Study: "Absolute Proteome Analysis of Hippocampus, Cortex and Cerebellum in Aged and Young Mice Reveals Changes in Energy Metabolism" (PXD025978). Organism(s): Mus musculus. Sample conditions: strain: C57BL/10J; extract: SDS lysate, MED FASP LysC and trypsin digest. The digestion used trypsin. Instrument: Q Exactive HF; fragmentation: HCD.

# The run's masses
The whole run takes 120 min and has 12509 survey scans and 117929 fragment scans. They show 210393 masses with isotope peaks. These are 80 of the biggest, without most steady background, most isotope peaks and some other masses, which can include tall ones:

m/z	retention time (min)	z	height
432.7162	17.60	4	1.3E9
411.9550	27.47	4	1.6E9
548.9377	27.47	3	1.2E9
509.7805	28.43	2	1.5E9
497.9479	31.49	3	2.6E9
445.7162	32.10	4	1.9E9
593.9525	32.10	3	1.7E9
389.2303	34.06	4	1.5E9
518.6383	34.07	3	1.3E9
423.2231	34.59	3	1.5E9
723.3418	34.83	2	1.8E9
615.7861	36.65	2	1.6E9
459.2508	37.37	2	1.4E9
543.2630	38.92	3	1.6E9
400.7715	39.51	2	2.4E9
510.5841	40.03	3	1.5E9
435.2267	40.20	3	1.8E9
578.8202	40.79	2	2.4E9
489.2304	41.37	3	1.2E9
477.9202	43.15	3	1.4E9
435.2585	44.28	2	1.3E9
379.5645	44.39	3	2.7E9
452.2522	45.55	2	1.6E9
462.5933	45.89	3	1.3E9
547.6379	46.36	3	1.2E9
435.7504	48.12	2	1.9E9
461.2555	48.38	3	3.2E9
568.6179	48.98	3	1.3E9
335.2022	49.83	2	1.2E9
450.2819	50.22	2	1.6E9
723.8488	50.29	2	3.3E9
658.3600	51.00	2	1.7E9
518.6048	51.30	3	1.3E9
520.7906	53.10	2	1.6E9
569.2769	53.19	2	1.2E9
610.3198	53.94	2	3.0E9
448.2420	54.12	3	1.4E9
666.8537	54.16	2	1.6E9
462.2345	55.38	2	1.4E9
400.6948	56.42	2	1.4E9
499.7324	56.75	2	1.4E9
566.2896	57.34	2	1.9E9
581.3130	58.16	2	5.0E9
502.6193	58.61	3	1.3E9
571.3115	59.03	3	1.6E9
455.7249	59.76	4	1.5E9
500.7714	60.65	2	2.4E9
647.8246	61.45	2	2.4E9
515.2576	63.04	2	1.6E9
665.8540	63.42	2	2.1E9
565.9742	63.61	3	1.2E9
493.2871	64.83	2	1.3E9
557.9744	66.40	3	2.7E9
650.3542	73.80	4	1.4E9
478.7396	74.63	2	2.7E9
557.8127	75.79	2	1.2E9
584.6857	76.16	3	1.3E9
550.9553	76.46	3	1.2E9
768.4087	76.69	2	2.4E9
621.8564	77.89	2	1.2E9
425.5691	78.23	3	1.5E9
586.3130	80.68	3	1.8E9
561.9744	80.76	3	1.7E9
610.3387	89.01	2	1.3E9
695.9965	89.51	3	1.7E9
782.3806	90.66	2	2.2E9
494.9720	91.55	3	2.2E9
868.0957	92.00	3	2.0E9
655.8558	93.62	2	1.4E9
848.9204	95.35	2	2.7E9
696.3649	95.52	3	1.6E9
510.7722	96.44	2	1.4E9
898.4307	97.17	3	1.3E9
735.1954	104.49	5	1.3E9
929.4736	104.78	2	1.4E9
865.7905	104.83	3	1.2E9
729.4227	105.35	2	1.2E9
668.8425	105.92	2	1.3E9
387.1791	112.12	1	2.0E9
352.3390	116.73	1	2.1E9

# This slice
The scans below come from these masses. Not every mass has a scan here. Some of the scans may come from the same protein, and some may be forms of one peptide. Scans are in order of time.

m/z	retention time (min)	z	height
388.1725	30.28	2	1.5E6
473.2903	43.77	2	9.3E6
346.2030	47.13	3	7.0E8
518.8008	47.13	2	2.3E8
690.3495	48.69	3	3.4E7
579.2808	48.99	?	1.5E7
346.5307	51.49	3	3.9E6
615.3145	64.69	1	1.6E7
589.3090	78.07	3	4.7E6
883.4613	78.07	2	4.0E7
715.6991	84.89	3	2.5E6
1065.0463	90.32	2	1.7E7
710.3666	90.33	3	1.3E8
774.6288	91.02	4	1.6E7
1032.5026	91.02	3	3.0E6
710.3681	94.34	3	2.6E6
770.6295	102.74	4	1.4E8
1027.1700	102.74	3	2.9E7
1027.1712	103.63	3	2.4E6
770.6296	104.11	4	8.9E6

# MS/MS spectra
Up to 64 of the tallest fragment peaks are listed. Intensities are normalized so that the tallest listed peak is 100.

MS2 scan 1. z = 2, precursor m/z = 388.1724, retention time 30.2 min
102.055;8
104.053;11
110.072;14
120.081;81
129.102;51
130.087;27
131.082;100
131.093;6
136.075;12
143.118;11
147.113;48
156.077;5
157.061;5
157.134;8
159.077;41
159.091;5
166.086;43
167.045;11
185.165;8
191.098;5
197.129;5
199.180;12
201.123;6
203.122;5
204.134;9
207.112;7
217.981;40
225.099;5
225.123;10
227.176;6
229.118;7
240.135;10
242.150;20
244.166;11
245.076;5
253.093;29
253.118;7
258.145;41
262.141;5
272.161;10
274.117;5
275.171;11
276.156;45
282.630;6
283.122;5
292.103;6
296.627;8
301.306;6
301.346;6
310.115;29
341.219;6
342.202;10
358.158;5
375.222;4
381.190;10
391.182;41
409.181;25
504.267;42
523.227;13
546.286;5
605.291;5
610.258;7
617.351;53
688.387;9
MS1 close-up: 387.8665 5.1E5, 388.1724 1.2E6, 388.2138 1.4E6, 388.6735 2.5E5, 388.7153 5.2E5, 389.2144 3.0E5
Assignment: DHGVNSF, good
Peak labels: {"110.072": "immonium H", "120.081": "immonium F", "166.086": "y1", "225.099": "a2", "253.093": "b2", "253.118": "y2", "292.103": "b3-H2O", "296.627": "b6-H2O^2", "310.115": "b3", "381.190": "a4", "409.181": "b4", "523.227": "b5", "610.258": "b6"}

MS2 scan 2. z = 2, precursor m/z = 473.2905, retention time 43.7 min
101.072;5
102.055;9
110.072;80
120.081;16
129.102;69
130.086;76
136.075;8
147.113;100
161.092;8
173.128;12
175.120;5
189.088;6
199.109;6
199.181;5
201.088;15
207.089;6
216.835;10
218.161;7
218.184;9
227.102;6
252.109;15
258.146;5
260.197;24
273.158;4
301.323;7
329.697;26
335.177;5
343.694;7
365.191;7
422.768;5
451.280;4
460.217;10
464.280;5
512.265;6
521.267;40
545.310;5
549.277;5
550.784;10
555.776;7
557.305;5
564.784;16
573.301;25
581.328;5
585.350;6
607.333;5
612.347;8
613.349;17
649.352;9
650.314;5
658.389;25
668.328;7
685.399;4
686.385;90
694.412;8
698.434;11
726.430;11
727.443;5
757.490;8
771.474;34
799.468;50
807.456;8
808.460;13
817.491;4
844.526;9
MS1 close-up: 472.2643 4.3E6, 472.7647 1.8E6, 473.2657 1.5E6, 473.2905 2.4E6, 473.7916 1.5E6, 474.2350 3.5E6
Assignment: TSDRLLIK, firm
Peak labels: {"129.102": "y1-H2O", "130.086": "y1-NH3", "147.113": "y1", "161.092": "a2", "189.088": "b2", "260.197": "y2", "343.694": "b6^2", "422.768": "y7^2", "460.217": "b4", "464.280": "parent-H2O^2", "573.301": "b5", "658.389": "a6", "686.385": "b6", "757.490": "y6", "771.474": "a7", "799.468": "b7", "844.526": "y7"}

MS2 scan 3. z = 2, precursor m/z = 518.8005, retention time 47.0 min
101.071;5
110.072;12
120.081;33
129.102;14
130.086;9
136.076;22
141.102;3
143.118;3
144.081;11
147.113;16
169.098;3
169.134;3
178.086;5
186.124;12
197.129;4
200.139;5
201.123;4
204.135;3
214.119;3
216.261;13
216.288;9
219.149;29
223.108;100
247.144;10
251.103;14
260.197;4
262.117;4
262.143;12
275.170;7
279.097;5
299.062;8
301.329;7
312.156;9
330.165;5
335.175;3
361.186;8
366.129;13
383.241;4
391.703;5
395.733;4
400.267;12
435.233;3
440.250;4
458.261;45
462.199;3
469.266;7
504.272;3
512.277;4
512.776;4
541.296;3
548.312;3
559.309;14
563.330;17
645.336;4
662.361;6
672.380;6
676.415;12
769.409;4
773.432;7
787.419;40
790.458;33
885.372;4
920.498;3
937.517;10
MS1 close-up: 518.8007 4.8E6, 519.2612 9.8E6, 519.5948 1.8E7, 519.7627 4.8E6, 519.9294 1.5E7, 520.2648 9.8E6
Assignment: VFNLYPRK, firm
Peak labels: {"120.081": "immonium F", "129.102": "y1-H2O", "130.086": "y1-NH3", "136.076": "immonium Y", "147.113": "y1", "219.149": "a2", "247.144": "b2", "361.186": "b3", "383.241": "y3-NH3", "395.733": "y6^2", "400.267": "y3", "469.266": "y7^2", "563.330": "y4", "676.415": "y5", "773.432": "y6-NH3", "790.458": "y6", "920.498": "y7-NH3", "937.517": "y7"}

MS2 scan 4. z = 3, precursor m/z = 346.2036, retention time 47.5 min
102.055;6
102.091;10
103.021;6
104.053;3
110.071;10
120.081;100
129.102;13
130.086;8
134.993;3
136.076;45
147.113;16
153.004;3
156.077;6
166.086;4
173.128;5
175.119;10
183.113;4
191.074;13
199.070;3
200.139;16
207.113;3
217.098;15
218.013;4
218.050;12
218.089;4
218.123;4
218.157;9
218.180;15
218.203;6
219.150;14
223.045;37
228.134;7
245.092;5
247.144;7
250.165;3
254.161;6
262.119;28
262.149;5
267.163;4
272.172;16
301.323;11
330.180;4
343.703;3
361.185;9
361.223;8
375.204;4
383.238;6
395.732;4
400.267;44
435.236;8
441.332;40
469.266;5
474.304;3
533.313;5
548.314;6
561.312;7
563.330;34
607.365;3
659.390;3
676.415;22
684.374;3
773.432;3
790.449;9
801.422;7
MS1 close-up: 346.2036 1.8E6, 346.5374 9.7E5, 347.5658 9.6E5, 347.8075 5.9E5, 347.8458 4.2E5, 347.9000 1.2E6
Same neutral mass as scan 3, in a different charge state. Shared peaks include scan 3's b2, b3, y1, y3, y4, y5, y6^2 and y7^2.
Assignment: VFNLYPRK, firm
Peak labels: {"120.081": "immonium F", "129.102": "y1-H2O", "130.086": "y1-NH3", "136.076": "immonium Y", "147.113": "y1", "200.139": "int. NL-CO", "219.150": "a2", "228.134": "int. NL", "247.144": "b2", "254.161": "int. PR", "262.119": "int. FN", "361.185": "b3", "375.204": "int. FNL", "383.238": "y3-NH3", "395.732": "y6^2", "400.267": "y3", "469.266": "y7^2", "563.330": "y4", "659.390": "y5-NH3", "676.415": "y5", "773.432": "y6-NH3"}

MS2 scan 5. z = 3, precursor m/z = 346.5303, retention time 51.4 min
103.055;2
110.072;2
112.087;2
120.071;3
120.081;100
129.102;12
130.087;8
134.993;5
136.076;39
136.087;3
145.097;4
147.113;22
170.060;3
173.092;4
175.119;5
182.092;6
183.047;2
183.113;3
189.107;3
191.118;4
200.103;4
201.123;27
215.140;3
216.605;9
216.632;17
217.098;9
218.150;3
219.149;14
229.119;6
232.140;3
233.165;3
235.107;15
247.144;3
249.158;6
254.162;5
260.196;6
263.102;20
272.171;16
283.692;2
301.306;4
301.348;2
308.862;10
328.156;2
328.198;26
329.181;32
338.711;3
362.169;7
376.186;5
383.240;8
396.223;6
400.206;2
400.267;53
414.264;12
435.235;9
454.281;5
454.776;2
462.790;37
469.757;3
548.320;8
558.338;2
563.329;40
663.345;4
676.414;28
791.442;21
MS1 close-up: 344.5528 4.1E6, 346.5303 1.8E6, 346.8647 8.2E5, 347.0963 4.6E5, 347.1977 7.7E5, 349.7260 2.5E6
Relative to scan 4, the neutral mass is about 0.98 Da heavier. Recurring here: scan 4's b2, y1, y3, y4 and y5. Shifted by that mass, divided by the ion's charge: that scan's b3 to 362.169, y6^2 to 396.223, y7^2 to 469.757.
Assignment: VFN(+0.98)LYPRK, firm
Peak labels: {"112.087": "immonium R-NH3", "120.081": "immonium F", "129.102": "y1-H2O", "130.087": "y1-NH3", "136.076": "immonium Y", "147.113": "y1", "201.123": "int. N(+0.98)L-CO", "219.149": "a2", "229.119": "int. N(+0.98)L", "235.107": "int. FN(+0.98)-CO", "247.144": "b2", "254.162": "int. PR", "263.102": "int. FN(+0.98)", "338.711": "y5^2", "362.169": "b3", "376.186": "int. FN(+0.98)L", "383.240": "y3-NH3", "396.223": "y6^2", "400.267": "y3", "469.757": "y7^2", "563.329": "y4", "676.414": "y5", "791.442": "y6"}

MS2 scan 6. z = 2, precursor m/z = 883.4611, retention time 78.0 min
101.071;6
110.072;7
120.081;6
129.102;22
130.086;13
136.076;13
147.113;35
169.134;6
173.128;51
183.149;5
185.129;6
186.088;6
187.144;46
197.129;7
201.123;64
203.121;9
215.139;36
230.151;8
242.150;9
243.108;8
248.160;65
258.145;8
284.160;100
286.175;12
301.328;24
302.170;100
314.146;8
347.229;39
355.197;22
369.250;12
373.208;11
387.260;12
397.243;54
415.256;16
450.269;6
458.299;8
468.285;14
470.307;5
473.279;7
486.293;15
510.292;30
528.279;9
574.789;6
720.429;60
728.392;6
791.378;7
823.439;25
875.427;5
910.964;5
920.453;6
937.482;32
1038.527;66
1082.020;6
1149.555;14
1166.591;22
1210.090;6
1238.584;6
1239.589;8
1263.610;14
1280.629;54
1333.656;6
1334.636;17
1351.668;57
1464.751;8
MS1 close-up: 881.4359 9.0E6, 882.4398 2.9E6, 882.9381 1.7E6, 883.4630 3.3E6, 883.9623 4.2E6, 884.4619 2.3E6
Assignment: SITIANQTNCPLYVTK, firm
Peak labels: {"101.071": "immonium Q", "129.102": "y1-H2O", "130.086": "y1-NH3", "136.076": "immonium Y", "147.113": "y1", "173.128": "a2", "185.129": "int. IA", "186.088": "int. AN", "187.144": "int. IT-CO", "197.129": "int. IT-H2O", "201.123": "b2", "215.139": "int. IT", "230.151": "y2-H2O", "243.108": "int. NQ", "248.160": "y2", "284.160": "b3-H2O", "286.175": "int. TIA", "302.170": "b3", "314.146": "int. ANQ", "347.229": "y3", "387.260": "a4", "397.243": "b4-H2O", "415.256": "b4", "458.299": "a5", "468.285": "b5-H2O", "473.279": "int. PLYV", "486.293": "b5", "510.292": "y4", "574.789": "y10-H2O^2", "720.429": "y6", "728.392": "b7", "823.439": "y7", "920.453": "y8-NH3", "937.482": "y8", "1038.527": "y9", "1149.555": "y10-NH3", "1166.591": "y10", "1263.610": "y11-NH3", "1280.629": "y11", "1333.656": "y12-H2O", "1334.636": "y12-NH3", "1351.668": "y12", "1464.751": "y13"}

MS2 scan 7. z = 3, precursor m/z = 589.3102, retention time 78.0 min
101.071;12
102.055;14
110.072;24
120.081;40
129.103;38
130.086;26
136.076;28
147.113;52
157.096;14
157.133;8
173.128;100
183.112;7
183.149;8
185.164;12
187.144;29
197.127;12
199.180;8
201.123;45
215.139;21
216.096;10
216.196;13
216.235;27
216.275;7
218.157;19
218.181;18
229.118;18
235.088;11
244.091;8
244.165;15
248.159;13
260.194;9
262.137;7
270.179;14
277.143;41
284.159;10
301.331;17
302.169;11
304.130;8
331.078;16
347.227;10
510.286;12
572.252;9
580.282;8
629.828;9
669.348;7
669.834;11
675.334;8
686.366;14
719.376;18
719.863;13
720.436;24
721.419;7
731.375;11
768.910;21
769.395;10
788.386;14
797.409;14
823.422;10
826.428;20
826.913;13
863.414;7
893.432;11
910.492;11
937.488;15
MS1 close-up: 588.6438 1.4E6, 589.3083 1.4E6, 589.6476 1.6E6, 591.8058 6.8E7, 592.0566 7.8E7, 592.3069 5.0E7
Same neutral mass as scan 6, at another charge and at about the same time. The peaks in common include scan 6's b3, y1, y2, y3, y4, y6, y7 and y8.
Assignment: SITIANQTNCPLYVTK, firm
Peak labels: {"101.071": "immonium Q", "129.103": "y1-H2O", "130.086": "y1-NH3", "136.076": "immonium Y", "147.113": "y1", "173.128": "a2", "183.112": "b2-H2O", "201.123": "b2", "248.159": "y2", "284.159": "b3-H2O", "302.169": "b3", "347.227": "y3", "510.286": "y4", "720.436": "y6", "823.422": "y7", "937.488": "y8"}

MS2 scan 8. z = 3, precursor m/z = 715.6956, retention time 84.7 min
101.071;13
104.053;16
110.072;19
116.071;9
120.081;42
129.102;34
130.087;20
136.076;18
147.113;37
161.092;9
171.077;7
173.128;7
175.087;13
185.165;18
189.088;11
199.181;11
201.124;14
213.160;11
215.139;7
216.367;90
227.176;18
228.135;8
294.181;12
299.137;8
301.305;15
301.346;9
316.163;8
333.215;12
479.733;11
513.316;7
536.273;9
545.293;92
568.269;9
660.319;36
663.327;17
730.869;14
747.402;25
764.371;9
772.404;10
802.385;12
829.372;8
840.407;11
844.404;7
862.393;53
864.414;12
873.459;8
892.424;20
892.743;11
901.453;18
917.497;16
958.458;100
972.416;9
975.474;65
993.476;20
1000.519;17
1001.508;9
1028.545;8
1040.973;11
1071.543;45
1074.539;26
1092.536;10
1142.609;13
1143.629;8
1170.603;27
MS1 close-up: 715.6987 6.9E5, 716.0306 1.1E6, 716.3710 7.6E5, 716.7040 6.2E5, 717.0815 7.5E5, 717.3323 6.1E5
Assignment: GRISVGSDADLVIW(+15.99)DPDSVK, good
Peak labels: {"129.102": "y1-H2O", "130.087": "y1-NH3", "147.113": "y1", "173.128": "int. IS-CO", "185.165": "int. LV-CO", "201.124": "int. IS", "213.160": "int. LV", "316.163": "int. IW(+15.99)", "333.215": "y3", "479.733": "b10^2", "513.316": "b5", "536.273": "b11^2", "545.293": "y5", "660.319": "y6", "772.404": "b8", "862.393": "y7", "958.458": "b10", "975.474": "y8", "1071.543": "b11", "1074.539": "y9", "1142.609": "a12", "1170.603": "b12"}

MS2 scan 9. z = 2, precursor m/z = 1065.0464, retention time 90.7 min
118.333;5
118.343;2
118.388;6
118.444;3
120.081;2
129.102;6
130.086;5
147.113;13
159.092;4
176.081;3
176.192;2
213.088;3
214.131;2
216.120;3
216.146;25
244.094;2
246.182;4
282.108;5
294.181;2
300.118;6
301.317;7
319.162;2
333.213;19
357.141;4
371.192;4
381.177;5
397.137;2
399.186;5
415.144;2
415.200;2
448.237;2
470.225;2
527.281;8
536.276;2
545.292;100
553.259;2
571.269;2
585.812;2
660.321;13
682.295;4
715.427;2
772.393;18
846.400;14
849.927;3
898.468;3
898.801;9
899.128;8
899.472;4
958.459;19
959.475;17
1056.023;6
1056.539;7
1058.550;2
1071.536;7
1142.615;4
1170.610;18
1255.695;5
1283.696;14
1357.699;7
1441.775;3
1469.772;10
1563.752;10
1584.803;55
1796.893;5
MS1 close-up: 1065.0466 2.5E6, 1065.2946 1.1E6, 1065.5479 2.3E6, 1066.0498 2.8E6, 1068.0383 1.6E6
Against scan 8, this peptide measures about 15.99 Da lighter. Recurring here: that scan's b10, b11, b11^2, b12, y1, y3, y5 and y6. Shifted by that mass: that scan's y7 to 846.400, y8 to 959.475, y9 to 1058.550.
Assignment: GRISVGSDADLVIWDPDSVK, firm
Peak labels: {"129.102": "y1-H2O", "130.086": "y1-NH3", "147.113": "y1", "159.092": "immonium W", "213.088": "int. DP", "214.131": "b2", "246.182": "y2", "282.108": "int. PDS-H2O", "300.118": "int. PDS", "333.213": "y3", "399.186": "int. PDSV", "415.144": "int. DPDS", "415.200": "int. IWD", "448.237": "y4", "527.281": "y5-H2O", "536.276": "b11^2", "545.292": "y5", "585.812": "b12^2", "660.321": "y6", "772.393": "b8", "846.400": "y7", "958.459": "b10", "959.475": "y8", "1056.539": "parent-NH3^2", "1058.550": "y9", "1071.536": "b11", "1142.615": "a12", "1170.610": "b12", "1255.695": "a13", "1283.696": "b13", "1357.699": "y12", "1441.775": "a14", "1469.772": "b14", "1584.803": "b15", "1796.893": "b17"}

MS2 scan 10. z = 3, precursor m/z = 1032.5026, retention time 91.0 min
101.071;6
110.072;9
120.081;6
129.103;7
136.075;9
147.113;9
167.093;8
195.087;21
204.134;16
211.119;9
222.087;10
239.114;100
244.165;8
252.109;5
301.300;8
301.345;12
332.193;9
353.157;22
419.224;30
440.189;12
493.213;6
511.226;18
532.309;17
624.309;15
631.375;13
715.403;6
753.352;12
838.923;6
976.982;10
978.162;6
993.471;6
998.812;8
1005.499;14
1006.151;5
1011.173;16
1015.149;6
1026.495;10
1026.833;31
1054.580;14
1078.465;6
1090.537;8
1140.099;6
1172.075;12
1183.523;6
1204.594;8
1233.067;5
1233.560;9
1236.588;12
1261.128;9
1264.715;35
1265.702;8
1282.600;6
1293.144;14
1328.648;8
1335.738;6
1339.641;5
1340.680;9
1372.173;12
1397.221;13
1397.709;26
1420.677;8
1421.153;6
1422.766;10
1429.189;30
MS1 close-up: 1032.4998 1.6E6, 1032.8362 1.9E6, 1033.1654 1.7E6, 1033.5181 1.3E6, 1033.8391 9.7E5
Assignment: THNSALEYNIFEGM(+15.99)ECRGSPLVVISQGK, firm
Peak labels: {"101.071": "immonium Q", "110.072": "immonium H", "120.081": "immonium F", "129.103": "y1-H2O", "136.075": "immonium Y", "147.113": "y1", "204.134": "y2", "211.119": "a2", "239.114": "b2", "252.109": "int. HN", "332.193": "y3", "353.157": "b3", "419.224": "y4", "440.189": "b4", "493.213": "b5-H2O", "511.226": "b5", "532.309": "y5", "624.309": "b6", "631.375": "y6", "753.352": "b7", "838.923": "y16^2", "976.982": "y18^2", "1011.173": "parent-CH4SO^3", "1026.495": "parent-H2O^3", "1026.833": "parent-NH3^3", "1078.465": "b19^2", "1090.537": "y20^2", "1172.075": "y21^2", "1183.523": "b21^2", "1204.594": "y22-CH4SO^2", "1233.067": "b22^2", "1233.560": "b22^2 isotope", "1236.588": "y22^2", "1282.600": "b23^2", "1293.144": "y23^2", "1328.648": "y24^2", "1372.173": "y25^2", "1420.677": "y26-NH3^2", "1429.189": "y26^2"}

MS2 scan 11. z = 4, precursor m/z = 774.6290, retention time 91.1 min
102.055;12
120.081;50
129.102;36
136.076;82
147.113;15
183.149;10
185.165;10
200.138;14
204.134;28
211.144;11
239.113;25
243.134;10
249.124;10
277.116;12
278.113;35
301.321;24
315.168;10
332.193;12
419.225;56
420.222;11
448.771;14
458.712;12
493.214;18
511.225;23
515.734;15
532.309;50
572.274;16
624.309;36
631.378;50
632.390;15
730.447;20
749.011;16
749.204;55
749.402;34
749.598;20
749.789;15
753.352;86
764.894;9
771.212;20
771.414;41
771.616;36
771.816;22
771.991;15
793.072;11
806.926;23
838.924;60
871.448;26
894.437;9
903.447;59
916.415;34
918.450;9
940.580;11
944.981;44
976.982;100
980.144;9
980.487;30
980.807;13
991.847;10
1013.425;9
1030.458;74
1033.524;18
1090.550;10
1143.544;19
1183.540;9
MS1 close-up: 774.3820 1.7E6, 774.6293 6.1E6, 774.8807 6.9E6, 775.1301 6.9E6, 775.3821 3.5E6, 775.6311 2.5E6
The same neutral mass as scan 10, in a different charge state and at about the same time. Recurring here: that scan's y2, y3, y4, y5, y6, y16^2, y18^2 and y20^2.
Assignment: THNSALEYNIFEGM(+15.99)ECRGSPLVVISQGK, firm
Peak labels: {"102.055": "immonium E", "120.081": "immonium F", "129.102": "y1-H2O", "136.076": "immonium Y", "147.113": "y1", "183.149": "int. PL-CO", "204.134": "y2", "211.144": "int. PL", "239.113": "b2", "243.134": "int. LE", "249.124": "int. FE-CO", "277.116": "int. FE", "278.113": "int. YN", "315.168": "y3-NH3", "332.193": "y3", "419.225": "y4", "458.712": "b8^2", "493.214": "b5-H2O", "511.225": "b5", "515.734": "b9^2", "532.309": "y5", "572.274": "b10^2", "624.309": "b6", "631.378": "y6", "730.447": "y7", "753.352": "b7", "806.926": "y16-CH4SO^2", "838.924": "y16^2", "871.448": "y17-CH4SO^2", "894.437": "y17-H2O^2", "903.447": "y17^2", "916.415": "b8", "940.580": "y9", "944.981": "y18-CH4SO^2", "976.982": "y18^2", "1013.425": "b9-NH3", "1030.458": "b9", "1033.524": "y19^2", "1090.550": "y20^2", "1143.544": "b10", "1183.540": "b21^2"}

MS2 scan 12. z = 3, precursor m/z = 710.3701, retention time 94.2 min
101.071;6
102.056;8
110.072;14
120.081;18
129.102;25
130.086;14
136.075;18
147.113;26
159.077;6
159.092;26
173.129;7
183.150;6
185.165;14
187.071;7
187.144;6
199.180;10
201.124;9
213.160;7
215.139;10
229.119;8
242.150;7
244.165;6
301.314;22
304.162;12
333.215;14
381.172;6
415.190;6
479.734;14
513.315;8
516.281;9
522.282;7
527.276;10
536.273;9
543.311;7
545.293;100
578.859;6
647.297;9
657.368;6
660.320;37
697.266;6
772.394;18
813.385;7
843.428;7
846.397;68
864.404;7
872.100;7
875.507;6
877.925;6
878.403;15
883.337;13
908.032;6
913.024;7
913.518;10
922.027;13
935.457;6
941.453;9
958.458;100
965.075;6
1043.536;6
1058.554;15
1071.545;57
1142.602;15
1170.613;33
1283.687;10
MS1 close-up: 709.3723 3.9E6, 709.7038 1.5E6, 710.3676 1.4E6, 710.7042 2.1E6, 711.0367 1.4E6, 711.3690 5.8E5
The same neutral mass as scan 9, at another charge, but 4 min later. The peaks in common include that scan's b12, b13, y1, y3, y5, y6, y7 and y9.
Assignment: GRISVGSDADLVIWDPDSVK, firm
Peak labels: {"129.102": "y1-H2O", "130.086": "y1-NH3", "147.113": "y1", "159.077": "int. DA-CO", "159.092": "immonium W", "173.129": "int. IS-CO", "185.165": "int. LV-CO", "187.071": "int. DA", "201.124": "int. IS", "213.160": "int. LV", "229.119": "int. DL", "333.215": "y3", "415.190": "y7-NH3^2", "479.734": "b10^2", "513.315": "b5", "536.273": "b11^2", "545.293": "y5", "657.368": "b7", "660.320": "y6", "772.394": "b8", "843.428": "b9", "846.397": "y7", "958.458": "b10", "1058.554": "y9", "1071.545": "b11", "1170.613": "b12", "1283.687": "b13"}

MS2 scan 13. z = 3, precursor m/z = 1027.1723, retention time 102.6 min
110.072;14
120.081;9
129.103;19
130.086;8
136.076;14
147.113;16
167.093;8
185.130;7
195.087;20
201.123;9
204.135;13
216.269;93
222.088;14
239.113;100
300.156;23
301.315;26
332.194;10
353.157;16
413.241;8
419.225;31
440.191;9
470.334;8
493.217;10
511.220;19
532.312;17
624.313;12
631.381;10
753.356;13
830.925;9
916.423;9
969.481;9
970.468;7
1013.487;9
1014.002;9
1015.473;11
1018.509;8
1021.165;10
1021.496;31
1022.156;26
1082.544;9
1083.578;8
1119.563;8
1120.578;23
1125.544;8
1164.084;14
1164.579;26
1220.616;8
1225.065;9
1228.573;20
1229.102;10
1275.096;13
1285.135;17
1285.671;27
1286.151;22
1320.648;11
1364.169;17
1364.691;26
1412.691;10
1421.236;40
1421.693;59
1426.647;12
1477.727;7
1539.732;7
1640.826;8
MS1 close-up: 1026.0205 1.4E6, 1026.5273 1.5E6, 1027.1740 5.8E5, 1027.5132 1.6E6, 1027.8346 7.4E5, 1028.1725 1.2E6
Compared with scan 10, this peptide measures about 15.99 Da lighter. The peaks in common include scan 10's b6, b7, y1, y2, y3, y4, y5 and y6. Shifted by that mass, divided by the ion's charge: scan 10's b22^2 to 1225.065, y16^2 to 830.925, y20^2 to 1082.544, y21^2 to 1164.084, y23^2 to 1285.135.
Assignment: THNSALEYNIFEGMECRGSPLVVISQGK, firm
Peak labels: {"110.072": "immonium H", "120.081": "immonium F", "129.103": "y1-H2O", "130.086": "y1-NH3", "136.076": "immonium Y", "147.113": "y1", "185.130": "int. AL", "201.123": "int. IS", "204.135": "y2", "239.113": "b2", "332.194": "y3", "353.157": "b3", "419.225": "y4", "440.191": "b4", "493.217": "b5-H2O", "511.220": "b5", "532.312": "y5", "624.313": "b6", "631.381": "y6", "753.356": "b7", "830.925": "y16^2", "916.423": "b8", "1021.165": "parent-H2O^3", "1021.496": "parent-NH3^3", "1082.544": "y20^2", "1125.544": "b10-H2O", "1164.084": "y21^2", "1164.579": "y21^2 isotope", "1225.065": "b22^2", "1285.135": "y23^2", "1320.648": "y24^2", "1364.169": "y25^2", "1412.691": "y26-NH3^2"}

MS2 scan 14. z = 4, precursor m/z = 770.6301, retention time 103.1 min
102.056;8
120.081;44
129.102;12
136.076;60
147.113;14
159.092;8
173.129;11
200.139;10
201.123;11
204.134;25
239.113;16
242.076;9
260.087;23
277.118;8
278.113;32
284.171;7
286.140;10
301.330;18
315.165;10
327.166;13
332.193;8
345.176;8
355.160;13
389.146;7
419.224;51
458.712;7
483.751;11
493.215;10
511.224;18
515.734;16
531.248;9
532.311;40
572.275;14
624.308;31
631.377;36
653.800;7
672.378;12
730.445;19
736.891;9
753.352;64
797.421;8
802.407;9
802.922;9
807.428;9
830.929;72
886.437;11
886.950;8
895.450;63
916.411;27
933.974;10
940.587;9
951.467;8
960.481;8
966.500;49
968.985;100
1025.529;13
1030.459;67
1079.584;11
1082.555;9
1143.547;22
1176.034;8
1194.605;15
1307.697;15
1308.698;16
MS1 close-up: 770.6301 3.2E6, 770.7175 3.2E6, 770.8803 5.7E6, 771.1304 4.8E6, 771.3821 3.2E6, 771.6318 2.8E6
Same neutral mass as scan 13, in a different charge state and at about the same time. Shared peaks include scan 13's y1, y2, y3, y4, y5, y6, y16^2 and y20^2.
Assignment: THNSALEYNIFEGMECRGSPLVVISQGK, firm
Peak labels: {"102.056": "immonium E", "120.081": "immonium F", "129.102": "y1-H2O", "136.076": "immonium Y", "147.113": "y1", "173.129": "int. IS-CO", "201.123": "int. IS", "204.134": "y2", "239.113": "b2", "277.118": "int. FE", "278.113": "int. YN", "315.165": "y3-NH3", "332.193": "y3", "419.224": "y4", "458.712": "b8^2", "493.215": "b5-H2O", "511.224": "b5", "515.734": "b9^2", "532.311": "y5", "572.275": "b10^2", "624.308": "b6", "631.377": "y6", "672.378": "y13^2", "730.445": "y7", "736.891": "y14^2", "753.352": "b7", "830.929": "y16^2", "886.437": "y17-H2O^2", "895.450": "y17^2", "916.411": "b8", "940.587": "y9", "960.481": "y18-NH3^2", "968.985": "y18^2", "1025.529": "y19^2", "1030.459": "b9", "1082.555": "y20^2", "1143.547": "b10"}

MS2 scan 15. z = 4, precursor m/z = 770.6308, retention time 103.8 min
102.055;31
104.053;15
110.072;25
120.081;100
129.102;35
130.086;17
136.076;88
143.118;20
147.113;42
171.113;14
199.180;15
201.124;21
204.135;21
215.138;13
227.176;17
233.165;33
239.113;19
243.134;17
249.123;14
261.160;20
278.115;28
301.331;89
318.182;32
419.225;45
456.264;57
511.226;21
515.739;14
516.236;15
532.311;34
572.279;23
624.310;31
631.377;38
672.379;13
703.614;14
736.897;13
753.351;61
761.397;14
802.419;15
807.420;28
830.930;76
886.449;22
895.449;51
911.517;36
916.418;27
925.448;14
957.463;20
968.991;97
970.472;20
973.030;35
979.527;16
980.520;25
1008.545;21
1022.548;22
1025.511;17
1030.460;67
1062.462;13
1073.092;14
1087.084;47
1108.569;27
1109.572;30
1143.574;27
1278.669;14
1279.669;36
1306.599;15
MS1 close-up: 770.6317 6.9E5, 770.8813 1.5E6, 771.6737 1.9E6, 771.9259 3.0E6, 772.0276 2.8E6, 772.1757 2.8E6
The same neutral mass as scan 13, at another charge. Recurring here: that scan's b7, b8, y1, y2, y4, y5, y6 and y16^2.
Assignment: THNSALEYNIFEGMECRGSPLVVISQGK, firm
Peak labels: {"102.055": "immonium E", "104.053": "immonium M", "110.072": "immonium H", "120.081": "immonium F", "129.102": "y1-H2O", "130.086": "y1-NH3", "136.076": "immonium Y", "147.113": "y1", "201.124": "int. IS", "204.135": "y2", "215.138": "int. LE-CO", "233.165": "int. IF-CO", "239.113": "b2", "243.134": "int. LE", "261.160": "int. IF", "278.115": "int. YN", "419.225": "y4", "511.226": "b5", "515.739": "b9^2", "532.311": "y5", "572.279": "b10^2", "624.310": "b6", "631.377": "y6", "672.379": "y13^2", "736.897": "y14^2", "753.351": "b7", "802.419": "y15^2", "830.930": "y16^2", "886.449": "y17-H2O^2", "895.449": "y17^2", "916.418": "b8", "968.991": "y18^2", "1030.460": "b9"}

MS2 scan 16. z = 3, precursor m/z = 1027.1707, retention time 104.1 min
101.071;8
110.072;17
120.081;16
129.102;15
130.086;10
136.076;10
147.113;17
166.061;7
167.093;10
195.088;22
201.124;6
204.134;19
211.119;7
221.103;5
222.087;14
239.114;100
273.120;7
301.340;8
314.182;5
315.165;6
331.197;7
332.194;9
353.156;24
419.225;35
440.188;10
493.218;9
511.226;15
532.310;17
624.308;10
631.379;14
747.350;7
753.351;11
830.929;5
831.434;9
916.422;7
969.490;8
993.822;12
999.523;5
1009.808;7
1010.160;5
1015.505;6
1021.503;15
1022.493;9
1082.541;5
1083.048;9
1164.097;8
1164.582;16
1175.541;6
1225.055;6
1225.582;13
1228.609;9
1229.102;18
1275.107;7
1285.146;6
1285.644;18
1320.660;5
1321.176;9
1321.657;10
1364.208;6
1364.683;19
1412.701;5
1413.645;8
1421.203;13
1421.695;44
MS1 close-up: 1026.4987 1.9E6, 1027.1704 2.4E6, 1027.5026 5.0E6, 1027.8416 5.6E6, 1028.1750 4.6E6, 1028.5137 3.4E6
Same neutral mass as scan 14, in a different charge state. The peaks in common include scan 14's y1, y2, y3, y4, y5, y6, y16^2 and y20^2.
Assignment: THNSALEYNIFEGMECRGSPLVVISQGK, firm
Peak labels: {"101.071": "immonium Q", "110.072": "immonium H", "120.081": "immonium F", "129.102": "y1-H2O", "130.086": "y1-NH3", "136.076": "immonium Y", "147.113": "y1", "201.124": "int. IS", "204.134": "y2", "211.119": "a2", "221.103": "b2-H2O", "239.114": "b2", "273.120": "int. NSA", "314.182": "y3-H2O", "315.165": "y3-NH3", "332.194": "y3", "353.156": "b3", "419.225": "y4", "440.188": "b4", "493.218": "b5-H2O", "511.226": "b5", "532.310": "y5", "624.308": "b6", "631.379": "y6", "753.351": "b7", "830.929": "y16^2", "831.434": "y16^2 isotope", "916.422": "b8", "1021.503": "parent-NH3^3", "1082.541": "y20^2", "1083.048": "y20^2 isotope", "1175.541": "b21^2", "1225.055": "b22^2", "1228.609": "y22^2", "1229.102": "y22^2 isotope", "1285.146": "y23^2", "1285.644": "y23^2 isotope", "1320.660": "y24^2", "1412.701": "y26-NH3^2", "1421.203": "y26^2"}

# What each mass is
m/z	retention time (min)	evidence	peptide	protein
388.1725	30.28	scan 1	DHGVNSF	Dpysl2
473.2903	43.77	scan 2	TSDRLLIK	Dpysl2 (or a close relative)
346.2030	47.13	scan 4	VFNLYPRK	Dpysl2
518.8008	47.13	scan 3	VFNLYPRK	Dpysl2
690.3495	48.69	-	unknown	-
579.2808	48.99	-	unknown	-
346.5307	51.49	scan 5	VFN(+0.98)LYPRK	Dpysl2
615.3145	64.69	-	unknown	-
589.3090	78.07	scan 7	SITIANQTNCPLYVTK	Dpysl2
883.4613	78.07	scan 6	SITIANQTNCPLYVTK	Dpysl2
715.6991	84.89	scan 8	GRISVGSDADLVIW(+15.99)DPDSVK	Dpysl2
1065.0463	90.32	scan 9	GRISVGSDADLVIWDPDSVK	Dpysl2
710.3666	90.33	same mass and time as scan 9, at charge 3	GRISVGSDADLVIWDPDSVK	Dpysl2
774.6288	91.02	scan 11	THNSALEYNIFEGM(+15.99)ECRGSPLVVISQGK	Dpysl2
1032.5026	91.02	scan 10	THNSALEYNIFEGM(+15.99)ECRGSPLVVISQGK	Dpysl2
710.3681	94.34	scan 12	GRISVGSDADLVIWDPDSVK	Dpysl2
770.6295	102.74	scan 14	THNSALEYNIFEGMECRGSPLVVISQGK	Dpysl2
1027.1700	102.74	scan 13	THNSALEYNIFEGMECRGSPLVVISQGK	Dpysl2
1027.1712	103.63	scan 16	THNSALEYNIFEGMECRGSPLVVISQGK	Dpysl2
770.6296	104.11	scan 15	THNSALEYNIFEGMECRGSPLVVISQGK	Dpysl2

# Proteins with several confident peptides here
- Scans 1, 2, 3, 4, 5, 6, 7, 8, 9, 10, 11, 12, 13, 14, 15 and 16: 6 peptides of Dihydropyrimidinase-related protein 2 (Dpysl2, O08553). These scans cover residues 13-20, 158-164, 239-254, 391-418 and 424-451 of its 572 residues. 1 of the peptides could also come from a close relative.